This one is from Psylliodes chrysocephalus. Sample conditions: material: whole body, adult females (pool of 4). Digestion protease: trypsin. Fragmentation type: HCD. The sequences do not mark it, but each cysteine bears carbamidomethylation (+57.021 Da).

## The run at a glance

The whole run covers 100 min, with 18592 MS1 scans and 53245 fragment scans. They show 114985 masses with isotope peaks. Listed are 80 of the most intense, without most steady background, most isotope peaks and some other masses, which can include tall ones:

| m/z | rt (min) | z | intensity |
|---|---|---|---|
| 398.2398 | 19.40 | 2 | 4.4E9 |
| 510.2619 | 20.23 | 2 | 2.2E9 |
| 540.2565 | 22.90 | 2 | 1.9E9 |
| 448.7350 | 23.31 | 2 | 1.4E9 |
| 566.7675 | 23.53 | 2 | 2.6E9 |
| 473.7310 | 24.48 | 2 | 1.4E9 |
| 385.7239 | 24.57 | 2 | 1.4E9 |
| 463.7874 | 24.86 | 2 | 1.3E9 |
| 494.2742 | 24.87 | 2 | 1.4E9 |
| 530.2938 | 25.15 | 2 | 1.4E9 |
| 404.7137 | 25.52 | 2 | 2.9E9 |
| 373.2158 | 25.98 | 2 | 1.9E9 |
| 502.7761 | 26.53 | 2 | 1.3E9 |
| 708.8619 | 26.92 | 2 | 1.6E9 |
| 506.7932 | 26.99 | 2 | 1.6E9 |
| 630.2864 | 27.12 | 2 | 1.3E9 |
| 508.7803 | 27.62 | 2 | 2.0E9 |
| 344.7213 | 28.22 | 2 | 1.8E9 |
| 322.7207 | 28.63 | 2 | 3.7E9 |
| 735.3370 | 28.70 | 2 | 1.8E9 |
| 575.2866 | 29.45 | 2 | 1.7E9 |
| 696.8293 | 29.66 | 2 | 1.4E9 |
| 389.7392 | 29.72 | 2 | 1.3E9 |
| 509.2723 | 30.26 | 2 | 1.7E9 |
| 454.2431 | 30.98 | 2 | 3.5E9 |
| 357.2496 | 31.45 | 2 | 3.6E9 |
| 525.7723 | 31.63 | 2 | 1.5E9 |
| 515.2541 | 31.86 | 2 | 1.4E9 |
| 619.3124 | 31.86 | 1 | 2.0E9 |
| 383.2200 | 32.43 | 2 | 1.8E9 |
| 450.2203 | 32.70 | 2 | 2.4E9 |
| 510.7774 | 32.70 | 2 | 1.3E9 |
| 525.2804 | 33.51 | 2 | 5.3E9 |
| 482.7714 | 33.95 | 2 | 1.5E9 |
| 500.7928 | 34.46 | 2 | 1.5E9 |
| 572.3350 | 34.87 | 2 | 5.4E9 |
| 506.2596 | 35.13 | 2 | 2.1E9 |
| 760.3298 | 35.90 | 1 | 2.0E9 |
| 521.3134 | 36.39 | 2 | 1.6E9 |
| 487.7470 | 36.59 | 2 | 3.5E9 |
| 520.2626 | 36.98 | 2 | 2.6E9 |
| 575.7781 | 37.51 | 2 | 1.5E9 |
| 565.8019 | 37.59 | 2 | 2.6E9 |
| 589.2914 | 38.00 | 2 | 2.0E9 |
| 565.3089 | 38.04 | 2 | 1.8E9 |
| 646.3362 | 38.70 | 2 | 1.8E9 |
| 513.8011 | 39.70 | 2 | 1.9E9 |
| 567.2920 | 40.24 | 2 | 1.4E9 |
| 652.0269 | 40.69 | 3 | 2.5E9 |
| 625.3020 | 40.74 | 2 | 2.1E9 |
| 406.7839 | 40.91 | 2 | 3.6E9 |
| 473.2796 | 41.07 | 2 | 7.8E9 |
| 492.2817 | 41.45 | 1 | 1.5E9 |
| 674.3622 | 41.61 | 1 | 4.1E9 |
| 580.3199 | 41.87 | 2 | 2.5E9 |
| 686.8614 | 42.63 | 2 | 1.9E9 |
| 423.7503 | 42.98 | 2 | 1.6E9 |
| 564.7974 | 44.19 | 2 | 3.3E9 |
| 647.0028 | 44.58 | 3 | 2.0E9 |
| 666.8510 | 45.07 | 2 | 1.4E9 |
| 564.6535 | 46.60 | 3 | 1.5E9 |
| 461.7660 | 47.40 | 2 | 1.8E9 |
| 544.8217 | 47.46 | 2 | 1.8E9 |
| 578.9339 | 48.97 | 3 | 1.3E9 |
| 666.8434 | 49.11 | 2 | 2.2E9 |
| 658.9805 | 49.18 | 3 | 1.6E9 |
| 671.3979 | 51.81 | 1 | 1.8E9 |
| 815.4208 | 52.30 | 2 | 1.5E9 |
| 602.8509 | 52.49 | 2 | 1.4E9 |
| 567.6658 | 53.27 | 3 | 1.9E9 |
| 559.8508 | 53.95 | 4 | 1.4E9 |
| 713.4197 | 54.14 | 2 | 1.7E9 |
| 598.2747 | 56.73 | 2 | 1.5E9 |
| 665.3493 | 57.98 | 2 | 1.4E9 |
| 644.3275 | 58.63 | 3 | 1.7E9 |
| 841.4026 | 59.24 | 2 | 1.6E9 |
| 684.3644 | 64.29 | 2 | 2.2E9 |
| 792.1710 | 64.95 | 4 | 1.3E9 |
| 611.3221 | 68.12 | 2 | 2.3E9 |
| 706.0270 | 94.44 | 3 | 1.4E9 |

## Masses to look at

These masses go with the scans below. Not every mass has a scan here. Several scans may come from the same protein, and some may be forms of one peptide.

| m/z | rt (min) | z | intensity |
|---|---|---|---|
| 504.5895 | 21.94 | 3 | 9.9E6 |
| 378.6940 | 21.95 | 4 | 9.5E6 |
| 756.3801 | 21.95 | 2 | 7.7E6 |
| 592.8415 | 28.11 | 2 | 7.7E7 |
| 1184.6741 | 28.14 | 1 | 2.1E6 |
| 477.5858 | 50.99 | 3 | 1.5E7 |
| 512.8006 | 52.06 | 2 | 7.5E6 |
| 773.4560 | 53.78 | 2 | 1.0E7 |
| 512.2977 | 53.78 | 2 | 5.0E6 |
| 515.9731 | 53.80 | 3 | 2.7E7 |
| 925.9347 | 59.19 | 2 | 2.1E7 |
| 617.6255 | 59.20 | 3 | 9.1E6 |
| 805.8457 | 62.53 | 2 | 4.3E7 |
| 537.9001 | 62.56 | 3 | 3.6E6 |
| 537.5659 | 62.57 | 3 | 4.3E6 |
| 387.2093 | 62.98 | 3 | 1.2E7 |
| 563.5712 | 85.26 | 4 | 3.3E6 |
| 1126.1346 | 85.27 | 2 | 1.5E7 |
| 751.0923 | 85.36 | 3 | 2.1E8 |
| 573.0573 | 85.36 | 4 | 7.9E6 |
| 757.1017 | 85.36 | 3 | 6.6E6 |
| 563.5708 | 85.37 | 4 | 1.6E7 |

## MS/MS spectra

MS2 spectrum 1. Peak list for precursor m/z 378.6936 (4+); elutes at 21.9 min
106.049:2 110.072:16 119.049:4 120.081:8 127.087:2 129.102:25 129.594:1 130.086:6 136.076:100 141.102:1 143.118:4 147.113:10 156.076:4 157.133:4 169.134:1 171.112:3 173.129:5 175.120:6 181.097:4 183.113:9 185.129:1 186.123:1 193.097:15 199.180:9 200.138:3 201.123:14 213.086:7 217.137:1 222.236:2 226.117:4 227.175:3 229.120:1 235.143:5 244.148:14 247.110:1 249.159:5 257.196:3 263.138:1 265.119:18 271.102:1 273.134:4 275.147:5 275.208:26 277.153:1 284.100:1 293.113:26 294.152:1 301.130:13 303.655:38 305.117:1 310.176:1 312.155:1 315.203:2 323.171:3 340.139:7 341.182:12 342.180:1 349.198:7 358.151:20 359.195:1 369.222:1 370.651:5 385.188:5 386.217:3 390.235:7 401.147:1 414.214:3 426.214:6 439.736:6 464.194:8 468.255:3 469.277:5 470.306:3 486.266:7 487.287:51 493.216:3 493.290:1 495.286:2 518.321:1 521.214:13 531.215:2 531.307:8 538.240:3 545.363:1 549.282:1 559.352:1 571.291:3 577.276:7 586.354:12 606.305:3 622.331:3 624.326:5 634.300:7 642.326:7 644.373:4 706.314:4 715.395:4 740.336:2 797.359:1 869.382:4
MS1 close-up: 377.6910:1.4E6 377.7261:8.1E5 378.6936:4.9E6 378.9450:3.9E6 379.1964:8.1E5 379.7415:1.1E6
Fragment ions: 147.113: y1 +K, 275.208: y2 +K, 390.235: y3 +D, 487.287: y4 +P, 244.148: y4^2+, 586.354: y5 +V, 715.395: y6 +E, 439.736: y7^2+ +Y, 358.151: b3 +GYH, 521.214: b4 +Y, 634.300: b5 +I, 797.359: b6 +Y, 129.102: y1-H2O, 130.086: y1-NH3, 257.196: y2-H2O, 129.594: y2-NH3^2+, 469.277: y4-H2O, 235.143: y4-H2O^2+, 349.198: y6-H2O^2+, 340.139: b3-H2O, 193.097: a2, 493.216: a4, 606.305: a5, 201.123: int EV-CO, 213.086: int PD, 229.120: int EV, 249.159: int YI-CO, 265.119: int YE-CO, 273.134: int YH-CO, 277.153: int YI, 293.113: int YE, 301.130: int YH, 312.155: int VPD, 341.182: int PDK, 414.214: int HYI, 464.194: int YHY, 577.276: int YHYI, 110.072: imm. H, 136.076: imm. Y
Likeliest peptide: GYHYIYEVPDKK - 99%
Protein: Uncharacterized protein (PSYICH_LOCUS10826, A0A9P0CZT8)

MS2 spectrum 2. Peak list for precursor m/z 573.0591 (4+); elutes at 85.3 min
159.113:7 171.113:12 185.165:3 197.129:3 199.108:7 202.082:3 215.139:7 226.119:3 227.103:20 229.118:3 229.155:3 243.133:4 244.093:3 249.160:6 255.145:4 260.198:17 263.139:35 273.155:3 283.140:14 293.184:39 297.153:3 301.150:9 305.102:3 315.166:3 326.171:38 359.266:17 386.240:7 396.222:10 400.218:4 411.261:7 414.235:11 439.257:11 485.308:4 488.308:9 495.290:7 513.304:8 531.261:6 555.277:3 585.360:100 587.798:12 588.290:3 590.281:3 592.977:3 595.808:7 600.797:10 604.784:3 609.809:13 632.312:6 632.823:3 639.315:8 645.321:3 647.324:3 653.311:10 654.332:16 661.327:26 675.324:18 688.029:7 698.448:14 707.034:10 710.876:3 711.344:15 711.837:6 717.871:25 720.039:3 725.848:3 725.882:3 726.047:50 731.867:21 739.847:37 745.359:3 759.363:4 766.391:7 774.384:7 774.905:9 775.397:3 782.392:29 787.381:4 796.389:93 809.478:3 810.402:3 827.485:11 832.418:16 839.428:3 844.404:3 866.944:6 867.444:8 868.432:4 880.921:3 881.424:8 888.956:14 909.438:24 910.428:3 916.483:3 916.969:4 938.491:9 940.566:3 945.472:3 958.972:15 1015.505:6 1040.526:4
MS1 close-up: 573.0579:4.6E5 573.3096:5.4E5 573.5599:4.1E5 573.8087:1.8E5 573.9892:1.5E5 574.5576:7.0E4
Fragment ions: no ion series assigned
Likeliest peptide: none found

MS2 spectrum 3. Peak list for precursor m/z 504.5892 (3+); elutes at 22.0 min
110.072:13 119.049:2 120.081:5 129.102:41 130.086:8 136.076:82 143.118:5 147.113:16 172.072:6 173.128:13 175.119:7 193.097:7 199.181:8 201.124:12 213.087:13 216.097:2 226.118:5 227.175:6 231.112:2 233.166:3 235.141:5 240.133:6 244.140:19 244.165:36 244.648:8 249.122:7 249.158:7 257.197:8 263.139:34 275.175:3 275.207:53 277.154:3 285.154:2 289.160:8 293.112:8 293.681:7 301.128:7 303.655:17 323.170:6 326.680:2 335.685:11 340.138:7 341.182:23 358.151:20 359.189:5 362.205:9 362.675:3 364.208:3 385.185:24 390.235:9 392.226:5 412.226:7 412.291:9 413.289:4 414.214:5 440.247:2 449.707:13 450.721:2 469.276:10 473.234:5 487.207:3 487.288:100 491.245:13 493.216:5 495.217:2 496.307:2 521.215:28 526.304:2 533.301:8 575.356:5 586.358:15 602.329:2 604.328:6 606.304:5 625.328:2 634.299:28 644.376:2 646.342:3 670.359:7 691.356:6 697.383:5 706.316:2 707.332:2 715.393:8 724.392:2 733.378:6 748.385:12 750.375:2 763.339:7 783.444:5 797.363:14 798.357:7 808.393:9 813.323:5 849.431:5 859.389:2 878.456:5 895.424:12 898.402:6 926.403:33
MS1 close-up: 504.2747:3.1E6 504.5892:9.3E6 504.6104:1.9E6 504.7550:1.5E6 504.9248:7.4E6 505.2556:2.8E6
The same neutral mass as scan 1, at another charge and at about the same time. Recurring here: that scan's b5, b6, y1, y2, y3, y4, y5 and y6.
Fragment ions: 147.113: y1 +K, 275.207: y2 +K, 390.235: y3 +D, 487.288: y4 +P, 586.358: y5 +V, 293.681: y5^2+, 715.393: y6 +E, 878.456: y7 +Y, 646.342: y10^2+ +HYI, 358.151: b3 +GYH, 521.215: b4 +Y, 634.299: b5 +I, 797.363: b6 +Y, 926.403: b7 +E, 129.102: y1-H2O, 130.086: y1-NH3, 257.197: y2-H2O, 469.276: y4-H2O, 235.141: y4-H2O^2+, 697.383: y6-H2O, 340.138: b3-H2O, 193.097: a2, 493.216: a4, 606.304: a5, 213.087: int PD, 249.158: int YI-CO, 277.154: int YI, 293.112: int YE, 301.128: int YH, 341.182: int PDK, 414.214: int HYI, 110.072: imm. H, 136.076: imm. Y
Likeliest peptide: GYHYIYEVPDKK - 99%
Protein: Uncharacterized protein (PSYICH_LOCUS10826, A0A9P0CZT8)

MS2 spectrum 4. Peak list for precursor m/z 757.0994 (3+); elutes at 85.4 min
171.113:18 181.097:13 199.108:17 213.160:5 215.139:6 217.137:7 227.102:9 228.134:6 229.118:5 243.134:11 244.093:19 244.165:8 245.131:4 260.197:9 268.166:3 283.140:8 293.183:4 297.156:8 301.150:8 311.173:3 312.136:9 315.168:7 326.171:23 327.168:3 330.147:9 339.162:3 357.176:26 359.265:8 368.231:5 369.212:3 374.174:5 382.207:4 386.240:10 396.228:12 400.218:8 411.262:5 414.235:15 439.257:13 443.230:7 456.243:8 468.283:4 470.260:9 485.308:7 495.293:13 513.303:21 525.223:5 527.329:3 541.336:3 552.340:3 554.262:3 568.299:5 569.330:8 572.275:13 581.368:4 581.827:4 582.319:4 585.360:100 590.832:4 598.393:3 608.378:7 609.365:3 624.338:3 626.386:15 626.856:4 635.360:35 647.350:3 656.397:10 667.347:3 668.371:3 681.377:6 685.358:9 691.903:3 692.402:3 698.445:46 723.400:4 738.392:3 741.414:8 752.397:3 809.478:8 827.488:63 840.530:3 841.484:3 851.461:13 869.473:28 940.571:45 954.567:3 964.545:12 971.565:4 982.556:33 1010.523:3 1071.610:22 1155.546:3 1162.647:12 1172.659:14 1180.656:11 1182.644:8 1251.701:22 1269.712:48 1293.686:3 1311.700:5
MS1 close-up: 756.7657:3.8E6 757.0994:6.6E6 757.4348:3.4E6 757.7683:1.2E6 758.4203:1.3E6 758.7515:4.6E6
Fragment ions: 260.197: y2 +IK, 359.265: y3 +V, 585.360: y5 +PE, 293.183: y5^2+, 698.445: y6 +I, 827.488: y7 +E, 940.571: y8 +L, 171.113: b2 +LG, 228.134: b3 +G, 315.168: b4 +S, 414.235: b5 +V, 513.303: b6 +V, 626.386: b7 +L, 741.414: b8 +D, 869.473: b9 +Q, 982.556: b10 +L, 1180.656: b12 +PT, 809.478: y7-H2O, 297.156: b4-H2O, 396.228: b5-H2O, 495.293: b6-H2O, 608.378: b7-H2O, 723.400: b8-H2O, 851.461: b9-H2O, 964.545: b10-H2O, 1162.647: b12-H2O, 386.240: a5, 485.308: a6, 598.393: a7, 954.567: a10, 181.097: int PT-H2O, 199.108: int PT, 213.160: int VL, 215.139: int LE-CO, 227.102: int PE, 229.118: int LD, 243.134: int LE, 244.093: int DQ, 301.150: int GGSV, 326.171: int PEV, 357.176: int LDQ, 439.257: int IPEV, 456.243: int VLDQ, 470.260: int LDQL
Likeliest peptide: LGGSVVLDQLPTM(ox)LEIPEVIK at M+2 - 45% or LGGSVVLDQLP(ox)TMLEIPEVIK at M+2 - 40%
Protein: Uncharacterized protein (PSYICH_LOCUS10826, A0A9P0CZT8)

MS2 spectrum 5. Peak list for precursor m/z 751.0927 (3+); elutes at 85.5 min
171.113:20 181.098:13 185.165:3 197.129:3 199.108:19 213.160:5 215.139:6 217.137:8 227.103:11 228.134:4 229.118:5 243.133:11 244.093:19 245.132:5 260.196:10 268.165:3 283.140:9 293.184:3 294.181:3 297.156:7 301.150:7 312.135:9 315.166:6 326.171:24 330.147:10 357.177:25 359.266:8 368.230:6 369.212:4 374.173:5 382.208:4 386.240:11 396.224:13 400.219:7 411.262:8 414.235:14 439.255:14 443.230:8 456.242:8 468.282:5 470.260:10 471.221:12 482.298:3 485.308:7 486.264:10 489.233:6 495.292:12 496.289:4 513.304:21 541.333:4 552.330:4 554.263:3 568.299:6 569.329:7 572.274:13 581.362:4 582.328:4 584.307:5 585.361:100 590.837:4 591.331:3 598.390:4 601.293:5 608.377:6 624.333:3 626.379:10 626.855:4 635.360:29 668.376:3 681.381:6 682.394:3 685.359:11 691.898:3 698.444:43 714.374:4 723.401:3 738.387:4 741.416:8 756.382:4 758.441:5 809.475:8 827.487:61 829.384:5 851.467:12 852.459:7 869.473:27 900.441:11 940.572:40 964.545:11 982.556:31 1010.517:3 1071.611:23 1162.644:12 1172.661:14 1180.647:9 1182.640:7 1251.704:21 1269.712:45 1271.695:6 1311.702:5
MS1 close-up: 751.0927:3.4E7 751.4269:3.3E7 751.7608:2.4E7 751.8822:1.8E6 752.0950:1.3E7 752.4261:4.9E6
Fragment ions: 260.196: y2 +IK, 359.266: y3 +V, 585.361: y5 +PE, 293.184: y5^2+, 698.444: y6 +I, 827.487: y7 +E, 940.572: y8 +L, 1071.611: y9 +M, 1172.661: y10 +T, 1269.712: y11 +P, 635.360: y11^2+, 691.898: y12^2+ +L, 171.113: b2 +LG, 228.134: b3 +G, 315.166: b4 +S, 414.235: b5 +V, 513.304: b6 +V, 741.416: b8 +LD, 869.473: b9 +Q, 982.556: b10 +L, 1180.647: b12 +PT, 1311.702: b13 +M, 809.475: y7-H2O, 1251.704: y11-H2O, 297.156: b4-H2O, 396.224: b5-H2O, 495.292: b6-H2O, 608.377: b7-H2O, 723.401: b8-H2O, 851.467: b9-H2O, 964.545: b10-H2O, 1162.644: b12-H2O, 386.240: a5, 485.308: a6, 181.098: int PT-H2O, 185.165: int VL-CO, 199.108: int PT, 213.160: int VL, 215.139: int LE-CO, 217.137: int ML-CO, 227.103: int PE, 229.118: int LD, 243.133: int LE, 244.093: int DQ, 245.132: int ML, 301.150: int GGSV, 312.135: int PTM-H2O, 326.171: int PEV, 330.147: int PTM, 357.177: int LDQ, 374.173: int MLE, 439.255: int IPEV, 443.230: int LPTM, 456.242: int VLDQ, 470.260: int LDQL, 572.274: int PTMLE, 685.359: int PTMLEI
Likeliest peptide: LGGSVVLDQLPTMLEIPEVIK - 99%
Protein: Uncharacterized protein (PSYICH_LOCUS10826, A0A9P0CZT8)

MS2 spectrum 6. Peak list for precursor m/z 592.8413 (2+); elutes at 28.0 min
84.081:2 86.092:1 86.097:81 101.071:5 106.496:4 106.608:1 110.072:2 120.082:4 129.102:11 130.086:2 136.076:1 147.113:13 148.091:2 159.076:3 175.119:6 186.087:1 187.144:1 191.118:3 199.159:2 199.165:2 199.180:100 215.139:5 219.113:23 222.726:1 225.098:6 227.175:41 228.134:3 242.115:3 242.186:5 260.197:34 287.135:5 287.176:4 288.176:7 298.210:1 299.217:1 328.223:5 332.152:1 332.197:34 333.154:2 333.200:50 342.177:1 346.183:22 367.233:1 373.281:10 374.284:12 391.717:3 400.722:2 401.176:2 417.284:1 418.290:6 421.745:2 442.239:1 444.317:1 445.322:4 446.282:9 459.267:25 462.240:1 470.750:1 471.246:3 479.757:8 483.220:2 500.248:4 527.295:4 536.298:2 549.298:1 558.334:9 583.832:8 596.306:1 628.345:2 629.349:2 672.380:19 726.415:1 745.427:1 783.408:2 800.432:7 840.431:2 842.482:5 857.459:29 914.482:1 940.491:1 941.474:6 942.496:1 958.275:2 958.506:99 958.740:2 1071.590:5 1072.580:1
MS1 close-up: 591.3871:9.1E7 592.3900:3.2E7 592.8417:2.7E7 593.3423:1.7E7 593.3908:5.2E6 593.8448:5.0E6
Fragment ions: 175.119: y1 +R, 346.183: y3 +GN, 459.267: y4 +L, 558.334: y5 +V, 672.380: y6 +N, 800.432: y7 +Q, 400.722: y7^2+, 857.459: y8 +G, 958.506: y9 +T, 479.757: y9^2+, 1071.590: y10 +I, 536.298: y10^2+, 227.175: b2 +II, 328.223: b3 +T, 726.415: b7, 442.239: y4-NH3, 783.408: y7-NH3, 840.431: y8-NH3, 940.491: y9-H2O, 941.474: y9-NH3, 470.750: y9-H2O^2+, 471.246: y9-NH3^2+, 527.295: y10-H2O^2+, 367.233: b4-H2O, 199.180: a2, 583.832: p-H2O^2+, 159.076: int TG, 186.087: int GQ, 187.144: int IT-CO, 215.139: int IT, 287.135: int TGQ, 342.177: int QNV, 401.176: int TGQN, 86.097: imm. L/I, 101.071: imm. Q
Likeliest peptide: IITGQNVLGNR - 99%
Protein: Uncharacterized protein (PSYICH_LOCUS10826, A0A9P0CZT8)

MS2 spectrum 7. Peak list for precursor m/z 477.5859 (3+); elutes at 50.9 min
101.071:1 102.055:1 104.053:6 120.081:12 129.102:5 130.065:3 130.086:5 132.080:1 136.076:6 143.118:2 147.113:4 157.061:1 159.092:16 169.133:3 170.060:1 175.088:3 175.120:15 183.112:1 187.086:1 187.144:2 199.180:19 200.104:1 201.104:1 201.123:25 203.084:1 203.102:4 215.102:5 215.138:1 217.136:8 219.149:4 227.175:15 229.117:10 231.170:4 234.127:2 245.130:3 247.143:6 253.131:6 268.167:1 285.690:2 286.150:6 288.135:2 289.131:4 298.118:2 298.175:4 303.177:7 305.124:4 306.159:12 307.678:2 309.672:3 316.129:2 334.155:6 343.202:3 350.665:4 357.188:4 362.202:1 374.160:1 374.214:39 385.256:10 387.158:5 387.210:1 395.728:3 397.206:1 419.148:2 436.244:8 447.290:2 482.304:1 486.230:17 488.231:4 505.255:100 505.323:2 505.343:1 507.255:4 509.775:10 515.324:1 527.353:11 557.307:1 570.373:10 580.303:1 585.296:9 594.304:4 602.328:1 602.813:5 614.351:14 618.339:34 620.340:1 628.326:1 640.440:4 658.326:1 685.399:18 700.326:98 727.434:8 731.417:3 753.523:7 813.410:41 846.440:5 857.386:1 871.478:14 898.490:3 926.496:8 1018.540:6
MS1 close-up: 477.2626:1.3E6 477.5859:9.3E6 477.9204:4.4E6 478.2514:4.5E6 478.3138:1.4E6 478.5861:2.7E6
Fragment ions: 175.120: y1 +R, 303.177: y2 +Q, 374.214: y3 +A, 505.255: y4 +M, 253.131: y4^2+, 618.339: y5 +I, 309.672: y5^2+, 731.417: y6 +I, 846.440: y7 +D, 580.303: y10^2+ +DVV, 387.210: y10^3+, 387.158: b3 +DRD, 486.230: b4 +V, 585.296: b5 +V, 700.326: b6 +D, 350.665: b6^2+, 813.410: b7 +I, 926.496: b8 +I, 286.150: y2-NH3, 357.188: y3-NH3, 488.231: y4-NH3, 557.307: a5, 199.180: int II-CO, 200.104: int AQ, 201.123: int DI-CO, 203.084: int MA, 215.102: int DV, 217.136: int IM-CO, 227.175: int II, 229.117: int DI, 245.130: int IM, 101.071: imm. Q, 104.053: imm. M
Likeliest peptide: DRDVVDIIMAQR - 99%
Protein: Uncharacterized protein (PSYICH_LOCUS10826, A0A9P0CZT8)

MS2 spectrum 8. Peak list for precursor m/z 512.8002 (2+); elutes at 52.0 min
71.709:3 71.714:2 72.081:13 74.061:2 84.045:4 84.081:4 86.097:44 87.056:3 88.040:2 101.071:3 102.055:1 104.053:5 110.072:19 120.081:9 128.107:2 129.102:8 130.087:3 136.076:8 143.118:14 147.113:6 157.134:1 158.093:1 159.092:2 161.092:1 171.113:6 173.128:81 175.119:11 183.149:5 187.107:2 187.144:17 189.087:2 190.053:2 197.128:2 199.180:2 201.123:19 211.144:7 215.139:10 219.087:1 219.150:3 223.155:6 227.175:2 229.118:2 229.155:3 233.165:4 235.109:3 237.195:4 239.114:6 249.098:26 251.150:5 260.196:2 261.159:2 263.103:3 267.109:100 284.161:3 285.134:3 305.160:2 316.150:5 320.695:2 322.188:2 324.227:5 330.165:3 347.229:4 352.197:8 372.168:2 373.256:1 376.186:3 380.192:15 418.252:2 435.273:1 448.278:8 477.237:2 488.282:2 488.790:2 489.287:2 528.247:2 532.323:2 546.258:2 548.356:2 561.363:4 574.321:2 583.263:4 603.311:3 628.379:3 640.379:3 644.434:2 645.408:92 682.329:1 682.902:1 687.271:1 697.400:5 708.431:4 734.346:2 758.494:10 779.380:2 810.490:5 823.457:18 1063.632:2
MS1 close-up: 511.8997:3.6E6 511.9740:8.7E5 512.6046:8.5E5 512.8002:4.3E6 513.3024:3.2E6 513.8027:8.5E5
Fragment ions: 175.119: y1 +R, 322.188: y2 +F, 435.273: y3 +I, 548.356: y4 +I, 645.408: y5 +P, 758.494: y6 +I, 448.278: y7^2+ +H, 267.109: b2 +(ac)-SH, 380.192: b3 +I, 158.093: y1-NH3, 305.160: y2-NH3, 628.379: y5-NH3, 249.098: b2-H2O, 102.055: a1, 239.114: a2, 352.197: a3, 183.149: int IP-CO, 199.180: int II-CO, 211.144: int IP, 223.155: int HI-CO, 227.175: int II, 233.165: int IF-CO, 251.150: int HI, 261.159: int IF, 324.227: int IPI, 86.097: imm. L/I, 110.072: imm. H, 120.081: imm. F
Likeliest peptide: (ac)-SHIPIIFR - 99%
Protein: SHSP domain-containing protein (PSYICH_LOCUS3275, A0A9P0CI71)
Apparently also in the isolation window: SIDFITSLK, 2+, precursor 512.29. Ions: 147.113: y1, 201.123: b2, 260.196: y2, 316.150: b3, 347.229: y3, 561.363: y5, 708.431: y6, 823.457: y7

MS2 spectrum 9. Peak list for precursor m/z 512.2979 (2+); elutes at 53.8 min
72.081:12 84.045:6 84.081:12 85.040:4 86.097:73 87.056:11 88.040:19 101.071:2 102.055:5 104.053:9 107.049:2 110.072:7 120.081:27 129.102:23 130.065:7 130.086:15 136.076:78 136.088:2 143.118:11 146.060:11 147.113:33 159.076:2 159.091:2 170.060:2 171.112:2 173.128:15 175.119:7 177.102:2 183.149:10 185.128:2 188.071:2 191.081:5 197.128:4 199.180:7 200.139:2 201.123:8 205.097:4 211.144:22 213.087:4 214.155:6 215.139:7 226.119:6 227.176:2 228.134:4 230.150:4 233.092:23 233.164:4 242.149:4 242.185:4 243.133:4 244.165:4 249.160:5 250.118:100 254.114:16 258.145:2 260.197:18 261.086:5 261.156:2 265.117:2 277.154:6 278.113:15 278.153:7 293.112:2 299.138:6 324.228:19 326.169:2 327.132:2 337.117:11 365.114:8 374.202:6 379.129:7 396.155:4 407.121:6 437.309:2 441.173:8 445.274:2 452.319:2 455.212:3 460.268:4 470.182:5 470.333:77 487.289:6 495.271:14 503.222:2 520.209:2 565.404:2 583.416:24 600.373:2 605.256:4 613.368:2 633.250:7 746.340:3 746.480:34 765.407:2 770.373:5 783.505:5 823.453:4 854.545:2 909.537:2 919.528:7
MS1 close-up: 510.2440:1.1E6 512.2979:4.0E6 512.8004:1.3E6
Fragment ions: 147.113: y1 +K, 260.197: y2 +L, 470.333: y4 +PL, 583.416: y5 +L, 746.480: y6 +Y, 909.537: y7 +Y, 278.113: b2 +NY, 441.173: b3 +Y, 129.102: y1-H2O, 130.086: y1-NH3, 242.185: y2-H2O, 452.319: y4-H2O, 261.086: b2-NH3, 87.056: a1, 250.118: a2, 183.149: int LP-CO, 199.180: int LL-CO, 211.144: int LP, 227.176: int LL, 249.160: int YL-CO, 277.154: int YL, 299.138: int YY-CO, 324.228: int LPL, 327.132: int YY, 437.309: int LPLL, 487.289: int YLPL, 84.081: imm. K-NH3, 86.097: imm. L/I, 136.076: imm. Y
Likeliest peptide: NYYLPLLK - 99%
Protein: Uncharacterized protein (PSYICH_LOCUS10826, A0A9P0CZT8)

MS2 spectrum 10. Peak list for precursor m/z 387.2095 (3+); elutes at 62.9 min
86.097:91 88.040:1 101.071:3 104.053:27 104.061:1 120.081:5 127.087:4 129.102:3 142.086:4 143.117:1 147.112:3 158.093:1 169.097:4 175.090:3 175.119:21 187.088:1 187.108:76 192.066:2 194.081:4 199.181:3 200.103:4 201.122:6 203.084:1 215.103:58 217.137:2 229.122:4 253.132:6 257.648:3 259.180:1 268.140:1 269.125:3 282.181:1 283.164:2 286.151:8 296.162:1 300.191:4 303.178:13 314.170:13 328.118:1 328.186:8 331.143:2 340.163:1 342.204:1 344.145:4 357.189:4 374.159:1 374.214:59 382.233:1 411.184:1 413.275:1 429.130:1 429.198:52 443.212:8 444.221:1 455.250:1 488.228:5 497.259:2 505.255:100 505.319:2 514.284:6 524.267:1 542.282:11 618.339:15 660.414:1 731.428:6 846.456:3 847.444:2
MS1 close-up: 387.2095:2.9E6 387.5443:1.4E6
Compared with scan 7, the neutral mass is about 271.13 Da lighter. Shared peaks include that scan's y1, y2, y3, y4, y4^2+, y5, y6 and y7. Moved by the same mass: scan 7's b4 to 215.103 (b2 here), b5 to 314.170 (b3 here), b6 to 429.198 (b4 here), b7 to 542.282 (b5 here).
Fragment ions: 175.119: y1 +R, 303.178: y2 +Q, 374.214: y3 +A, 505.255: y4 +M, 253.132: y4^2+, 618.339: y5 +I, 731.428: y6 +I, 846.456: y7 +D, 215.103: b2 +DV, 314.170: b3 +V, 429.198: b4 +D, 542.282: b5 +I, 158.093: y1-NH3, 286.151: y2-NH3, 357.189: y3-NH3, 488.228: y4-NH3, 514.284: y9-NH3^2+, 296.162: b3-H2O, 411.184: b4-H2O, 524.267: b5-H2O, 88.040: a1, 187.108: a2, 175.090: int MA-CO, 200.103: int AQ, 203.084: int MA, 328.186: int VDI, 331.143: int MAQ, 342.204: int DII, 86.097: imm. L/I, 101.071: imm. Q, 104.053: imm. M
Likeliest peptide: DVVDIIMAQR - 99%
Protein: Uncharacterized protein (PSYICH_LOCUS10826, A0A9P0CZT8)

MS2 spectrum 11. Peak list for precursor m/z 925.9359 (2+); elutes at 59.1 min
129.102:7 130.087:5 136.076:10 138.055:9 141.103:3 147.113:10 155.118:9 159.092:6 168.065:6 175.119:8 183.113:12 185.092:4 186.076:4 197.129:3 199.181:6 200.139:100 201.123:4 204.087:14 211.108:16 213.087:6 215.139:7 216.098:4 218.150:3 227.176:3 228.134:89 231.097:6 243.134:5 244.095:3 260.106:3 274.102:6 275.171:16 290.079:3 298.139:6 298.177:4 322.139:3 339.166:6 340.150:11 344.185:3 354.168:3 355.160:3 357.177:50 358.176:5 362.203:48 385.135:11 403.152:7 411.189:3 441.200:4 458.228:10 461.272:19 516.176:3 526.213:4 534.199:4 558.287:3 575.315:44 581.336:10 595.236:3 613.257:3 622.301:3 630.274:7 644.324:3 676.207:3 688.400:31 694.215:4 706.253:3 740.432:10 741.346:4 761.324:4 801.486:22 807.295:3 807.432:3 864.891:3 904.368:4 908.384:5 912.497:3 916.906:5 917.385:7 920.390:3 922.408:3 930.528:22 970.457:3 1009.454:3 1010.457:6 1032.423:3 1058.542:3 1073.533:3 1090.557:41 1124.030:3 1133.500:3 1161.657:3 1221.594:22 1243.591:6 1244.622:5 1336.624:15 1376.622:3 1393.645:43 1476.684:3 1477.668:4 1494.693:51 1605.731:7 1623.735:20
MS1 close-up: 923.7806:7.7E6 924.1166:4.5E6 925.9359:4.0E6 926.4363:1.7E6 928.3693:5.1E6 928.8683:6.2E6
Fragment ions: 147.113: y1 +K, 218.150: y2 +A, 275.171: y3 +G, 362.203: y4 +S, 461.272: y5 +V, 575.315: y6 +N, 688.400: y7 +L, 801.486: y8 +L, 930.528: y9 +E, 1090.557: y10 +C, 1221.594: y11 +M, 1336.624: y12 +D, 1393.645: y13 +G, 1494.693: y14 +T, 1623.735: y15 +E, 228.134: b2 +NL, 357.177: b3 +E, 458.228: b4 +T, 630.274: b6 +GD, 129.102: y1-H2O, 130.087: y1-NH3, 201.123: y2-NH3, 558.287: y6-NH3, 1073.533: y10-NH3, 1376.622: y13-NH3, 1476.684: y14-H2O, 1477.668: y14-NH3, 1605.731: y15-H2O, 211.108: b2-NH3, 339.166: b3-H2O, 340.150: b3-NH3, 441.200: b4-NH3, 200.139: a2, 199.181: int LL-CO, 213.087: int ET-H2O, 215.139: int LE-CO, 216.098: int SGA, 227.176: int LL, 231.097: int ET, 243.134: int LE, 274.102: int TGD, 290.079: int CE, 344.185: int LET
Likeliest peptide: NLETGDMCELLNVSGAK - 99%
Protein: Uncharacterized protein (PSYICH_LOCUS10826, A0A9P0CZT8)

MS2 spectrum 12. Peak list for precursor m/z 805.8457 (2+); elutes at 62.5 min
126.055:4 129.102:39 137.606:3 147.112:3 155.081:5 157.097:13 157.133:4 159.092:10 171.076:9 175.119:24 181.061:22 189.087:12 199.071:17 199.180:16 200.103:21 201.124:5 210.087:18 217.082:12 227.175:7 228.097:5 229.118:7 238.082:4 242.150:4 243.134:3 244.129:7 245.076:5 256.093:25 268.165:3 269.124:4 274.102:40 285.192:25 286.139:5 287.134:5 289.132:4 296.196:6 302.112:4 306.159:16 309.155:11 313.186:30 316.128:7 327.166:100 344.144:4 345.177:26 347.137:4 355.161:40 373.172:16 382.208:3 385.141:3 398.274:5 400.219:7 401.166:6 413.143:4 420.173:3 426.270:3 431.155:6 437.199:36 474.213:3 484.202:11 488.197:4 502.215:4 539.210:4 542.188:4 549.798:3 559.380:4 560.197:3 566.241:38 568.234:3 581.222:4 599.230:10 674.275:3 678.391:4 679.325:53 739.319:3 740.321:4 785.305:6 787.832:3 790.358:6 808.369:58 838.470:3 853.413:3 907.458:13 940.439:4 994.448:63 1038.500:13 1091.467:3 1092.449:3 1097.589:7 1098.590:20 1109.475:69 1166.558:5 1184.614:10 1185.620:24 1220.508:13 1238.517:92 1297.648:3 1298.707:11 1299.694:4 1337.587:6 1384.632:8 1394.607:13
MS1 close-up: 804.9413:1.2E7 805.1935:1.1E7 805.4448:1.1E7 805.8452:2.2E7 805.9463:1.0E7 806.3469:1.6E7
Fragment ions: 175.119: y1 +R, 306.159: y2 +M, 437.199: y3 +M, 566.241: y4 +E, 679.325: y5 +L, 808.369: y6 +E, 994.448: y7 +W, 1109.475: y8 +D, 1238.517: y9 +E, 1337.587: y10 +V, 1394.607: y11 +G, 217.082: b2 +ES, 274.102: b3 +G, 373.172: b4 +V, 502.215: b5 +E, 289.132: y2-NH3, 420.173: y3-NH3, 790.358: y6-H2O, 1091.467: y8-H2O, 1092.449: y8-NH3, 1220.508: y9-H2O, 199.071: b2-H2O, 256.093: b3-H2O, 355.161: b4-H2O, 484.202: b5-H2O, 599.230: b6-H2O, 785.305: b7-H2O, 189.087: a2, 345.177: a4, 129.102: int GV-CO, 157.097: int GV, 201.124: int VE-CO, 229.118: int VE, 243.134: int EL, 244.129: int SGV, 245.076: int ED, 286.139: int GVE, 302.112: int DW, 316.128: int WE, 344.144: int VED, 401.166: int GVED, 413.143: int EDW-H2O, 431.155: int EDW, 560.197: int EDWE, 159.092: imm. W
Likeliest peptide: ESGVEDWELEMMR - 99%
Protein: Uncharacterized protein (PSYICH_LOCUS10826, A0A9P0CZT8)
Apparently also in the isolation window: IISMQMGGDLGAVYR, 2+, precursor 805.91. Ions: 227.175: b2, 678.391: y6, 907.458: y9, 1038.500: y10, 1166.558: y11, 1384.632: y13

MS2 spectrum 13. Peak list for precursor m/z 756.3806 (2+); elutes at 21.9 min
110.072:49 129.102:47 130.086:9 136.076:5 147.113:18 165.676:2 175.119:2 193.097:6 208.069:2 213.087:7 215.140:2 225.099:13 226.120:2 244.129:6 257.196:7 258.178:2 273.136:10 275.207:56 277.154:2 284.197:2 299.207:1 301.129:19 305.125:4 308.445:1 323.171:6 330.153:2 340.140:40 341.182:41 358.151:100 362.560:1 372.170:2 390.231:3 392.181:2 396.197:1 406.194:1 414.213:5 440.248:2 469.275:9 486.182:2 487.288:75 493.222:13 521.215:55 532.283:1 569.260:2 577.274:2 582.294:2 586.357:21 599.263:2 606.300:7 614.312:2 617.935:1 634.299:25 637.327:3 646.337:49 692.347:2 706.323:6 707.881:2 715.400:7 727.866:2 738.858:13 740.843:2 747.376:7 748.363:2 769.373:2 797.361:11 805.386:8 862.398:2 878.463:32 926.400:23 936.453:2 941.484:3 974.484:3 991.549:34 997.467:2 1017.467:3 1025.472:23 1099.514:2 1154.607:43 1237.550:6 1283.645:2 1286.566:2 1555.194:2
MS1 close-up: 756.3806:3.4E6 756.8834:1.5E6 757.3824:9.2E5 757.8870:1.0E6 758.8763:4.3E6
The same neutral mass as scan 3, at another charge and at about the same time. Recurring here: that scan's y1, y2, y3, y4, y5, y6, y7 and y10^2+.
Fragment ions: 147.113: y1 +K, 275.207: y2 +K, 390.231: y3 +D, 487.288: y4 +P, 586.357: y5 +V, 715.400: y6 +E, 878.463: y7 +Y, 991.549: y8 +I, 1154.607: y9 +Y, 646.337: y10^2+ +H, 727.866: y11^2+ +Y, 358.151: b3 +GYH, 521.215: b4 +Y, 634.299: b5 +I, 797.361: b6 +Y, 926.400: b7 +E, 1025.472: b8 +V, 1237.550: b10 +PD, 129.102: y1-H2O, 130.086: y1-NH3, 257.196: y2-H2O, 258.178: y2-NH3, 469.275: y4-H2O, 637.327: y10-H2O^2+, 340.140: b3-H2O, 193.097: a2, 330.153: a3, 493.222: a4, 606.300: a5, 747.376: p-H2O^2+, 213.087: int PD, 244.129: int DK, 273.136: int YH-CO, 277.154: int YI, 301.129: int YH, 341.182: int PDK, 392.181: int YEV, 406.194: int IYE, 414.213: int HYI, 440.248: int VPDK, 569.260: int YIYE, 577.274: int YHYI, 110.072: imm. H, 136.076: imm. Y
Likeliest peptide: GYHYIYEVPDKK - 99%
Protein: Uncharacterized protein (PSYICH_LOCUS10826, A0A9P0CZT8)

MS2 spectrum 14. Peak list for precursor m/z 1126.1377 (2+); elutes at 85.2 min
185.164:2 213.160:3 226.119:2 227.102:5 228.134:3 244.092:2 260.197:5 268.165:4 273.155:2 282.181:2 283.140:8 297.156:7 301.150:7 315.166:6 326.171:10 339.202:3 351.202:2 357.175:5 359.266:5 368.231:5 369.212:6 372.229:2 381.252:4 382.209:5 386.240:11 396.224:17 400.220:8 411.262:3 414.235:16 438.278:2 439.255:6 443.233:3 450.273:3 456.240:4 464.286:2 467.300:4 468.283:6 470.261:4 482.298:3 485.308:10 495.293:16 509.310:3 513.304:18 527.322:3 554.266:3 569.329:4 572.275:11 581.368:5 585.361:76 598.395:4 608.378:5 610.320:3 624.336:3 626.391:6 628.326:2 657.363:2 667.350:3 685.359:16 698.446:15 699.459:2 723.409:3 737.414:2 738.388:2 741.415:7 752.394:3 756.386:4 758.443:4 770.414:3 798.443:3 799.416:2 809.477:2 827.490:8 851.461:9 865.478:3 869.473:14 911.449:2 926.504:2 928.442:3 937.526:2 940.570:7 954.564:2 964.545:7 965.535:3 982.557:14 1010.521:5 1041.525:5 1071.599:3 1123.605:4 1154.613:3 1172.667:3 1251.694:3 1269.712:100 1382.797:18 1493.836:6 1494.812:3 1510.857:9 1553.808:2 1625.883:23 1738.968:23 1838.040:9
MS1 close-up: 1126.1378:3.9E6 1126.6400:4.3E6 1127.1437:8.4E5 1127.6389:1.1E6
The same neutral mass as scan 5, at another charge and at about the same time. Recurring here: that scan's y2, y3, y5, y6, y7, y8, y10 and y11.
Fragment ions: 260.197: y2 +IK, 359.266: y3 +V, 585.361: y5 +PE, 698.446: y6 +I, 827.490: y7 +E, 940.570: y8 +L, 1172.667: y10 +TM, 1269.712: y11 +P, 1382.797: y12 +L, 1510.857: y13 +Q, 1625.883: y14 +D, 1738.968: y15 +L, 1838.040: y16 +V, 228.134: b3 +LGG, 315.166: b4 +S, 414.235: b5 +V, 513.304: b6 +V, 626.391: b7 +L, 741.415: b8 +D, 869.473: b9 +Q, 982.557: b10 +L, 809.477: y7-H2O, 1251.694: y11-H2O, 1493.836: y13-NH3, 297.156: b4-H2O, 396.224: b5-H2O, 495.293: b6-H2O, 608.378: b7-H2O, 723.409: b8-H2O, 851.461: b9-H2O, 964.545: b10-H2O, 965.535: b10-NH3, 386.240: a5, 485.308: a6, 598.395: a7, 954.564: a10, 185.164: int VL-CO, 213.160: int VL, 227.102: int PE, 244.092: int DQ, 301.150: int GGSV, 326.171: int PEV, 339.202: int QLP, 357.175: int LDQ, 439.255: int IPEV, 443.233: int LPTM, 470.261: int LDQL, 572.275: int PTMLE, 685.359: int PTMLEI
Likeliest peptide: LGGSVVLDQLPTMLEIPEVIK - 99%
Protein: Uncharacterized protein (PSYICH_LOCUS10826, A0A9P0CZT8)

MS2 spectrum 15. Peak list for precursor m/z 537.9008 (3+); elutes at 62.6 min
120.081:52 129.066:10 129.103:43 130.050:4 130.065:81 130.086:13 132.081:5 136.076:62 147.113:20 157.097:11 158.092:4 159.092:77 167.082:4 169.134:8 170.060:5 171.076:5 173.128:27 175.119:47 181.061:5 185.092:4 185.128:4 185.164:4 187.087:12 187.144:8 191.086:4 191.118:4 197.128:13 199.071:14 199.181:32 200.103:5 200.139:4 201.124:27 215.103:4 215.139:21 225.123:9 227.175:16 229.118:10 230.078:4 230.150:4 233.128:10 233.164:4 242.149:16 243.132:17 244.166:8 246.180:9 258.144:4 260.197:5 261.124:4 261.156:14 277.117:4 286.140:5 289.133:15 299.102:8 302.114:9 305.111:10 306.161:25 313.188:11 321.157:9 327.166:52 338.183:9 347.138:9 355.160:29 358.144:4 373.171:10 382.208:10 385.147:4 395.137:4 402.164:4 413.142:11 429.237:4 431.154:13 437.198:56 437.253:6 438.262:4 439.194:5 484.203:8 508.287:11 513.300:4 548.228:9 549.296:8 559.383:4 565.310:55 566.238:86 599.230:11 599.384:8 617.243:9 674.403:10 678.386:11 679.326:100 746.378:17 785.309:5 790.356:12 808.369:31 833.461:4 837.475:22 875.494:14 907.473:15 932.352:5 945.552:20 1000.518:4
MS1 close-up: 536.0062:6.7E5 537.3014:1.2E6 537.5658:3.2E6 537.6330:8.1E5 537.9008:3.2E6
Fragment ions: 175.119: y1 +R, 306.161: y2 +M, 437.198: y3 +M, 566.238: y4 +E, 679.326: y5 +L, 808.369: y6 +E, 373.171: b4, 617.243: b6 +ED, 932.352: b8 +WE, 158.092: y1-NH3, 289.133: y2-NH3, 548.228: y4-H2O, 790.356: y6-H2O, 199.071: b2-H2O, 355.160: b4-H2O, 484.203: b5-H2O, 599.230: b6-H2O, 785.309: b7-H2O, 286.140: int GVE, 413.142: int EDW-H2O, 431.154: int EDW, 159.092: imm. W
Likeliest peptide: ESGVEDWELEMMR at M+1 - 99%
Protein: Uncharacterized protein (PSYICH_LOCUS10826, A0A9P0CZT8)

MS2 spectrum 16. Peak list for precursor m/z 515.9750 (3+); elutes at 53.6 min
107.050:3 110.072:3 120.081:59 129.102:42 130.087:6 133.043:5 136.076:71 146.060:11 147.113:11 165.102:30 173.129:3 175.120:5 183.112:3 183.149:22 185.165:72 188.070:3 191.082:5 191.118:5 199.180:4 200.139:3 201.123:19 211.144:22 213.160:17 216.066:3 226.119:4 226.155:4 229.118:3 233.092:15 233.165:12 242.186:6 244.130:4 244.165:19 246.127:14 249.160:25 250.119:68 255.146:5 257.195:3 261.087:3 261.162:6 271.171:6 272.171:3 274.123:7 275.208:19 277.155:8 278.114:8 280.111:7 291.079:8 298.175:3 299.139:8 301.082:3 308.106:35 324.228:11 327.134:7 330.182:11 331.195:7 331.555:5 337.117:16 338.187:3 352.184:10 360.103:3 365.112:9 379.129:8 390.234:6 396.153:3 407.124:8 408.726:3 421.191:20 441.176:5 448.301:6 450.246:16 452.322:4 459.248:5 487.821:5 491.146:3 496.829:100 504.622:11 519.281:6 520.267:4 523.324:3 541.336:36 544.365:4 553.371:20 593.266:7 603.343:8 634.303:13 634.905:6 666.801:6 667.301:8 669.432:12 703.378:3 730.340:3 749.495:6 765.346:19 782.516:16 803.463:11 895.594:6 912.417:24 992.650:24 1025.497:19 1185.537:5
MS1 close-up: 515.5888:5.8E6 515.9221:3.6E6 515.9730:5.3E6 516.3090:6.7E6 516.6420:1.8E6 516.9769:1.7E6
Compared with scan 9, the neutral mass is about 522.32 Da heavier. The peaks in common include scan 9's b2, b3 and y1. Shifted by that mass: that scan's y2 to 782.516 (y7 here), y4 to 992.650 (y9 here).
Fragment ions: 147.113: y1 +K, 244.165: y2 +P, 331.195: y3 +S, 541.336: y5 +PL, 271.171: y5^2+, 669.432: y6 +K, 782.516: y7 +L, 895.594: y8 +L, 448.301: y8^2+, 992.650: y9 +P, 496.829: y9^2+, 553.371: y10^2+ +L, 634.905: y11^2+ +Y, 278.114: b2 +NY, 441.176: b3 +Y, 129.102: y1-H2O, 130.087: y1-NH3, 226.155: y2-H2O, 523.324: y5-H2O, 487.821: y9-H2O^2+, 544.365: y10-H2O^2+, 261.087: b2-NH3, 250.119: a2, 298.175: int PLS, 324.228: int LPL, 452.322: int PLLK, 136.076: imm. Y
Likeliest peptide: NYYLPLLKPLSPK - 99%
Protein: Uncharacterized protein (PSYICH_LOCUS10826, A0A9P0CZT8)
Apparently also in the isolation window: VIFCLFMDEDKK, 3+, precursor 515.59. Ions: 213.160: b2, 275.208: y2, 390.234: y3, 519.281: y4, 634.303: y5, 765.346: y6, 912.417: y7, 1025.497: y8

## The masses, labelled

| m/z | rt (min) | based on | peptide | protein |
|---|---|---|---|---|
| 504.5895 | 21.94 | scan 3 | GYHYIYEVPDKK | Uncharacterized protein (A0A9P0CZT8) |
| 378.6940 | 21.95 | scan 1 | GYHYIYEVPDKK | Uncharacterized protein (A0A9P0CZT8) |
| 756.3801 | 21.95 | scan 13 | GYHYIYEVPDKK | Uncharacterized protein (A0A9P0CZT8) |
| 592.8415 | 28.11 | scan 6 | IITGQNVLGNR | Uncharacterized protein (A0A9P0CZT8) |
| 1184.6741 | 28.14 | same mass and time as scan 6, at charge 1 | IITGQNVLGNR | Uncharacterized protein (A0A9P0CZT8) |
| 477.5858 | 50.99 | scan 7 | DRDVVDIIMAQR | Uncharacterized protein (A0A9P0CZT8) |
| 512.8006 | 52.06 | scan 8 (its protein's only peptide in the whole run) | (ac)-SHIPIIFR | SHSP domain-containing protein (A0A9P0CI71) (rests on one peptide) |
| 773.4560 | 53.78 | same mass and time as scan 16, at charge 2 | NYYLPLLKPLSPK | Uncharacterized protein (A0A9P0CZT8) |
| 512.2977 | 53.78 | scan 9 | NYYLPLLK | Uncharacterized protein (A0A9P0CZT8) |
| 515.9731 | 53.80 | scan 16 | NYYLPLLKPLSPK | Uncharacterized protein (A0A9P0CZT8) |
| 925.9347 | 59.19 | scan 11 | NLETGDMCELLNVSGAK | Uncharacterized protein (A0A9P0CZT8) |
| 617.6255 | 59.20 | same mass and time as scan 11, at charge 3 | NLETGDMCELLNVSGAK | Uncharacterized protein (A0A9P0CZT8) |
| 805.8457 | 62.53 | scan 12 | ESGVEDWELEMMR | Uncharacterized protein (A0A9P0CZT8) |
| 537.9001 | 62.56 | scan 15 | ESGVEDWELEMMR at M+1 | Uncharacterized protein (A0A9P0CZT8) |
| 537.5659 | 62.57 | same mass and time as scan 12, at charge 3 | ESGVEDWELEMMR | Uncharacterized protein (A0A9P0CZT8) |
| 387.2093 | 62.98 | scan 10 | DVVDIIMAQR | Uncharacterized protein (A0A9P0CZT8) |
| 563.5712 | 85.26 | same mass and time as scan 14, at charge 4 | LGGSVVLDQLPTMLEIPEVIK | Uncharacterized protein (A0A9P0CZT8) |
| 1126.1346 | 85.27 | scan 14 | LGGSVVLDQLPTMLEIPEVIK | Uncharacterized protein (A0A9P0CZT8) |
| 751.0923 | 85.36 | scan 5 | LGGSVVLDQLPTMLEIPEVIK | Uncharacterized protein (A0A9P0CZT8) |
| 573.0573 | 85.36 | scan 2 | unassigned | - |
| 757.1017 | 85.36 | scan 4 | LGGSVVLDQLPTM(ox)LEIPEVIK at M+2 (site uncertain) | Uncharacterized protein (A0A9P0CZT8) |
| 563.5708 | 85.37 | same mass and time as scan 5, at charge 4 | LGGSVVLDQLPTMLEIPEVIK | Uncharacterized protein (A0A9P0CZT8) |

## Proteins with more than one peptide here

- Scans 1, 3, 4, 5, 6, 7, 9, 10, 11, 12, 13, 14, 15 and 16: 9 peptides of Uncharacterized protein (PSYICH_LOCUS10826, A0A9P0CZT8). These scans cover residues 22-34, 41-51, 118-129, 144-155, 214-226 and 298-335 of its 617 residues.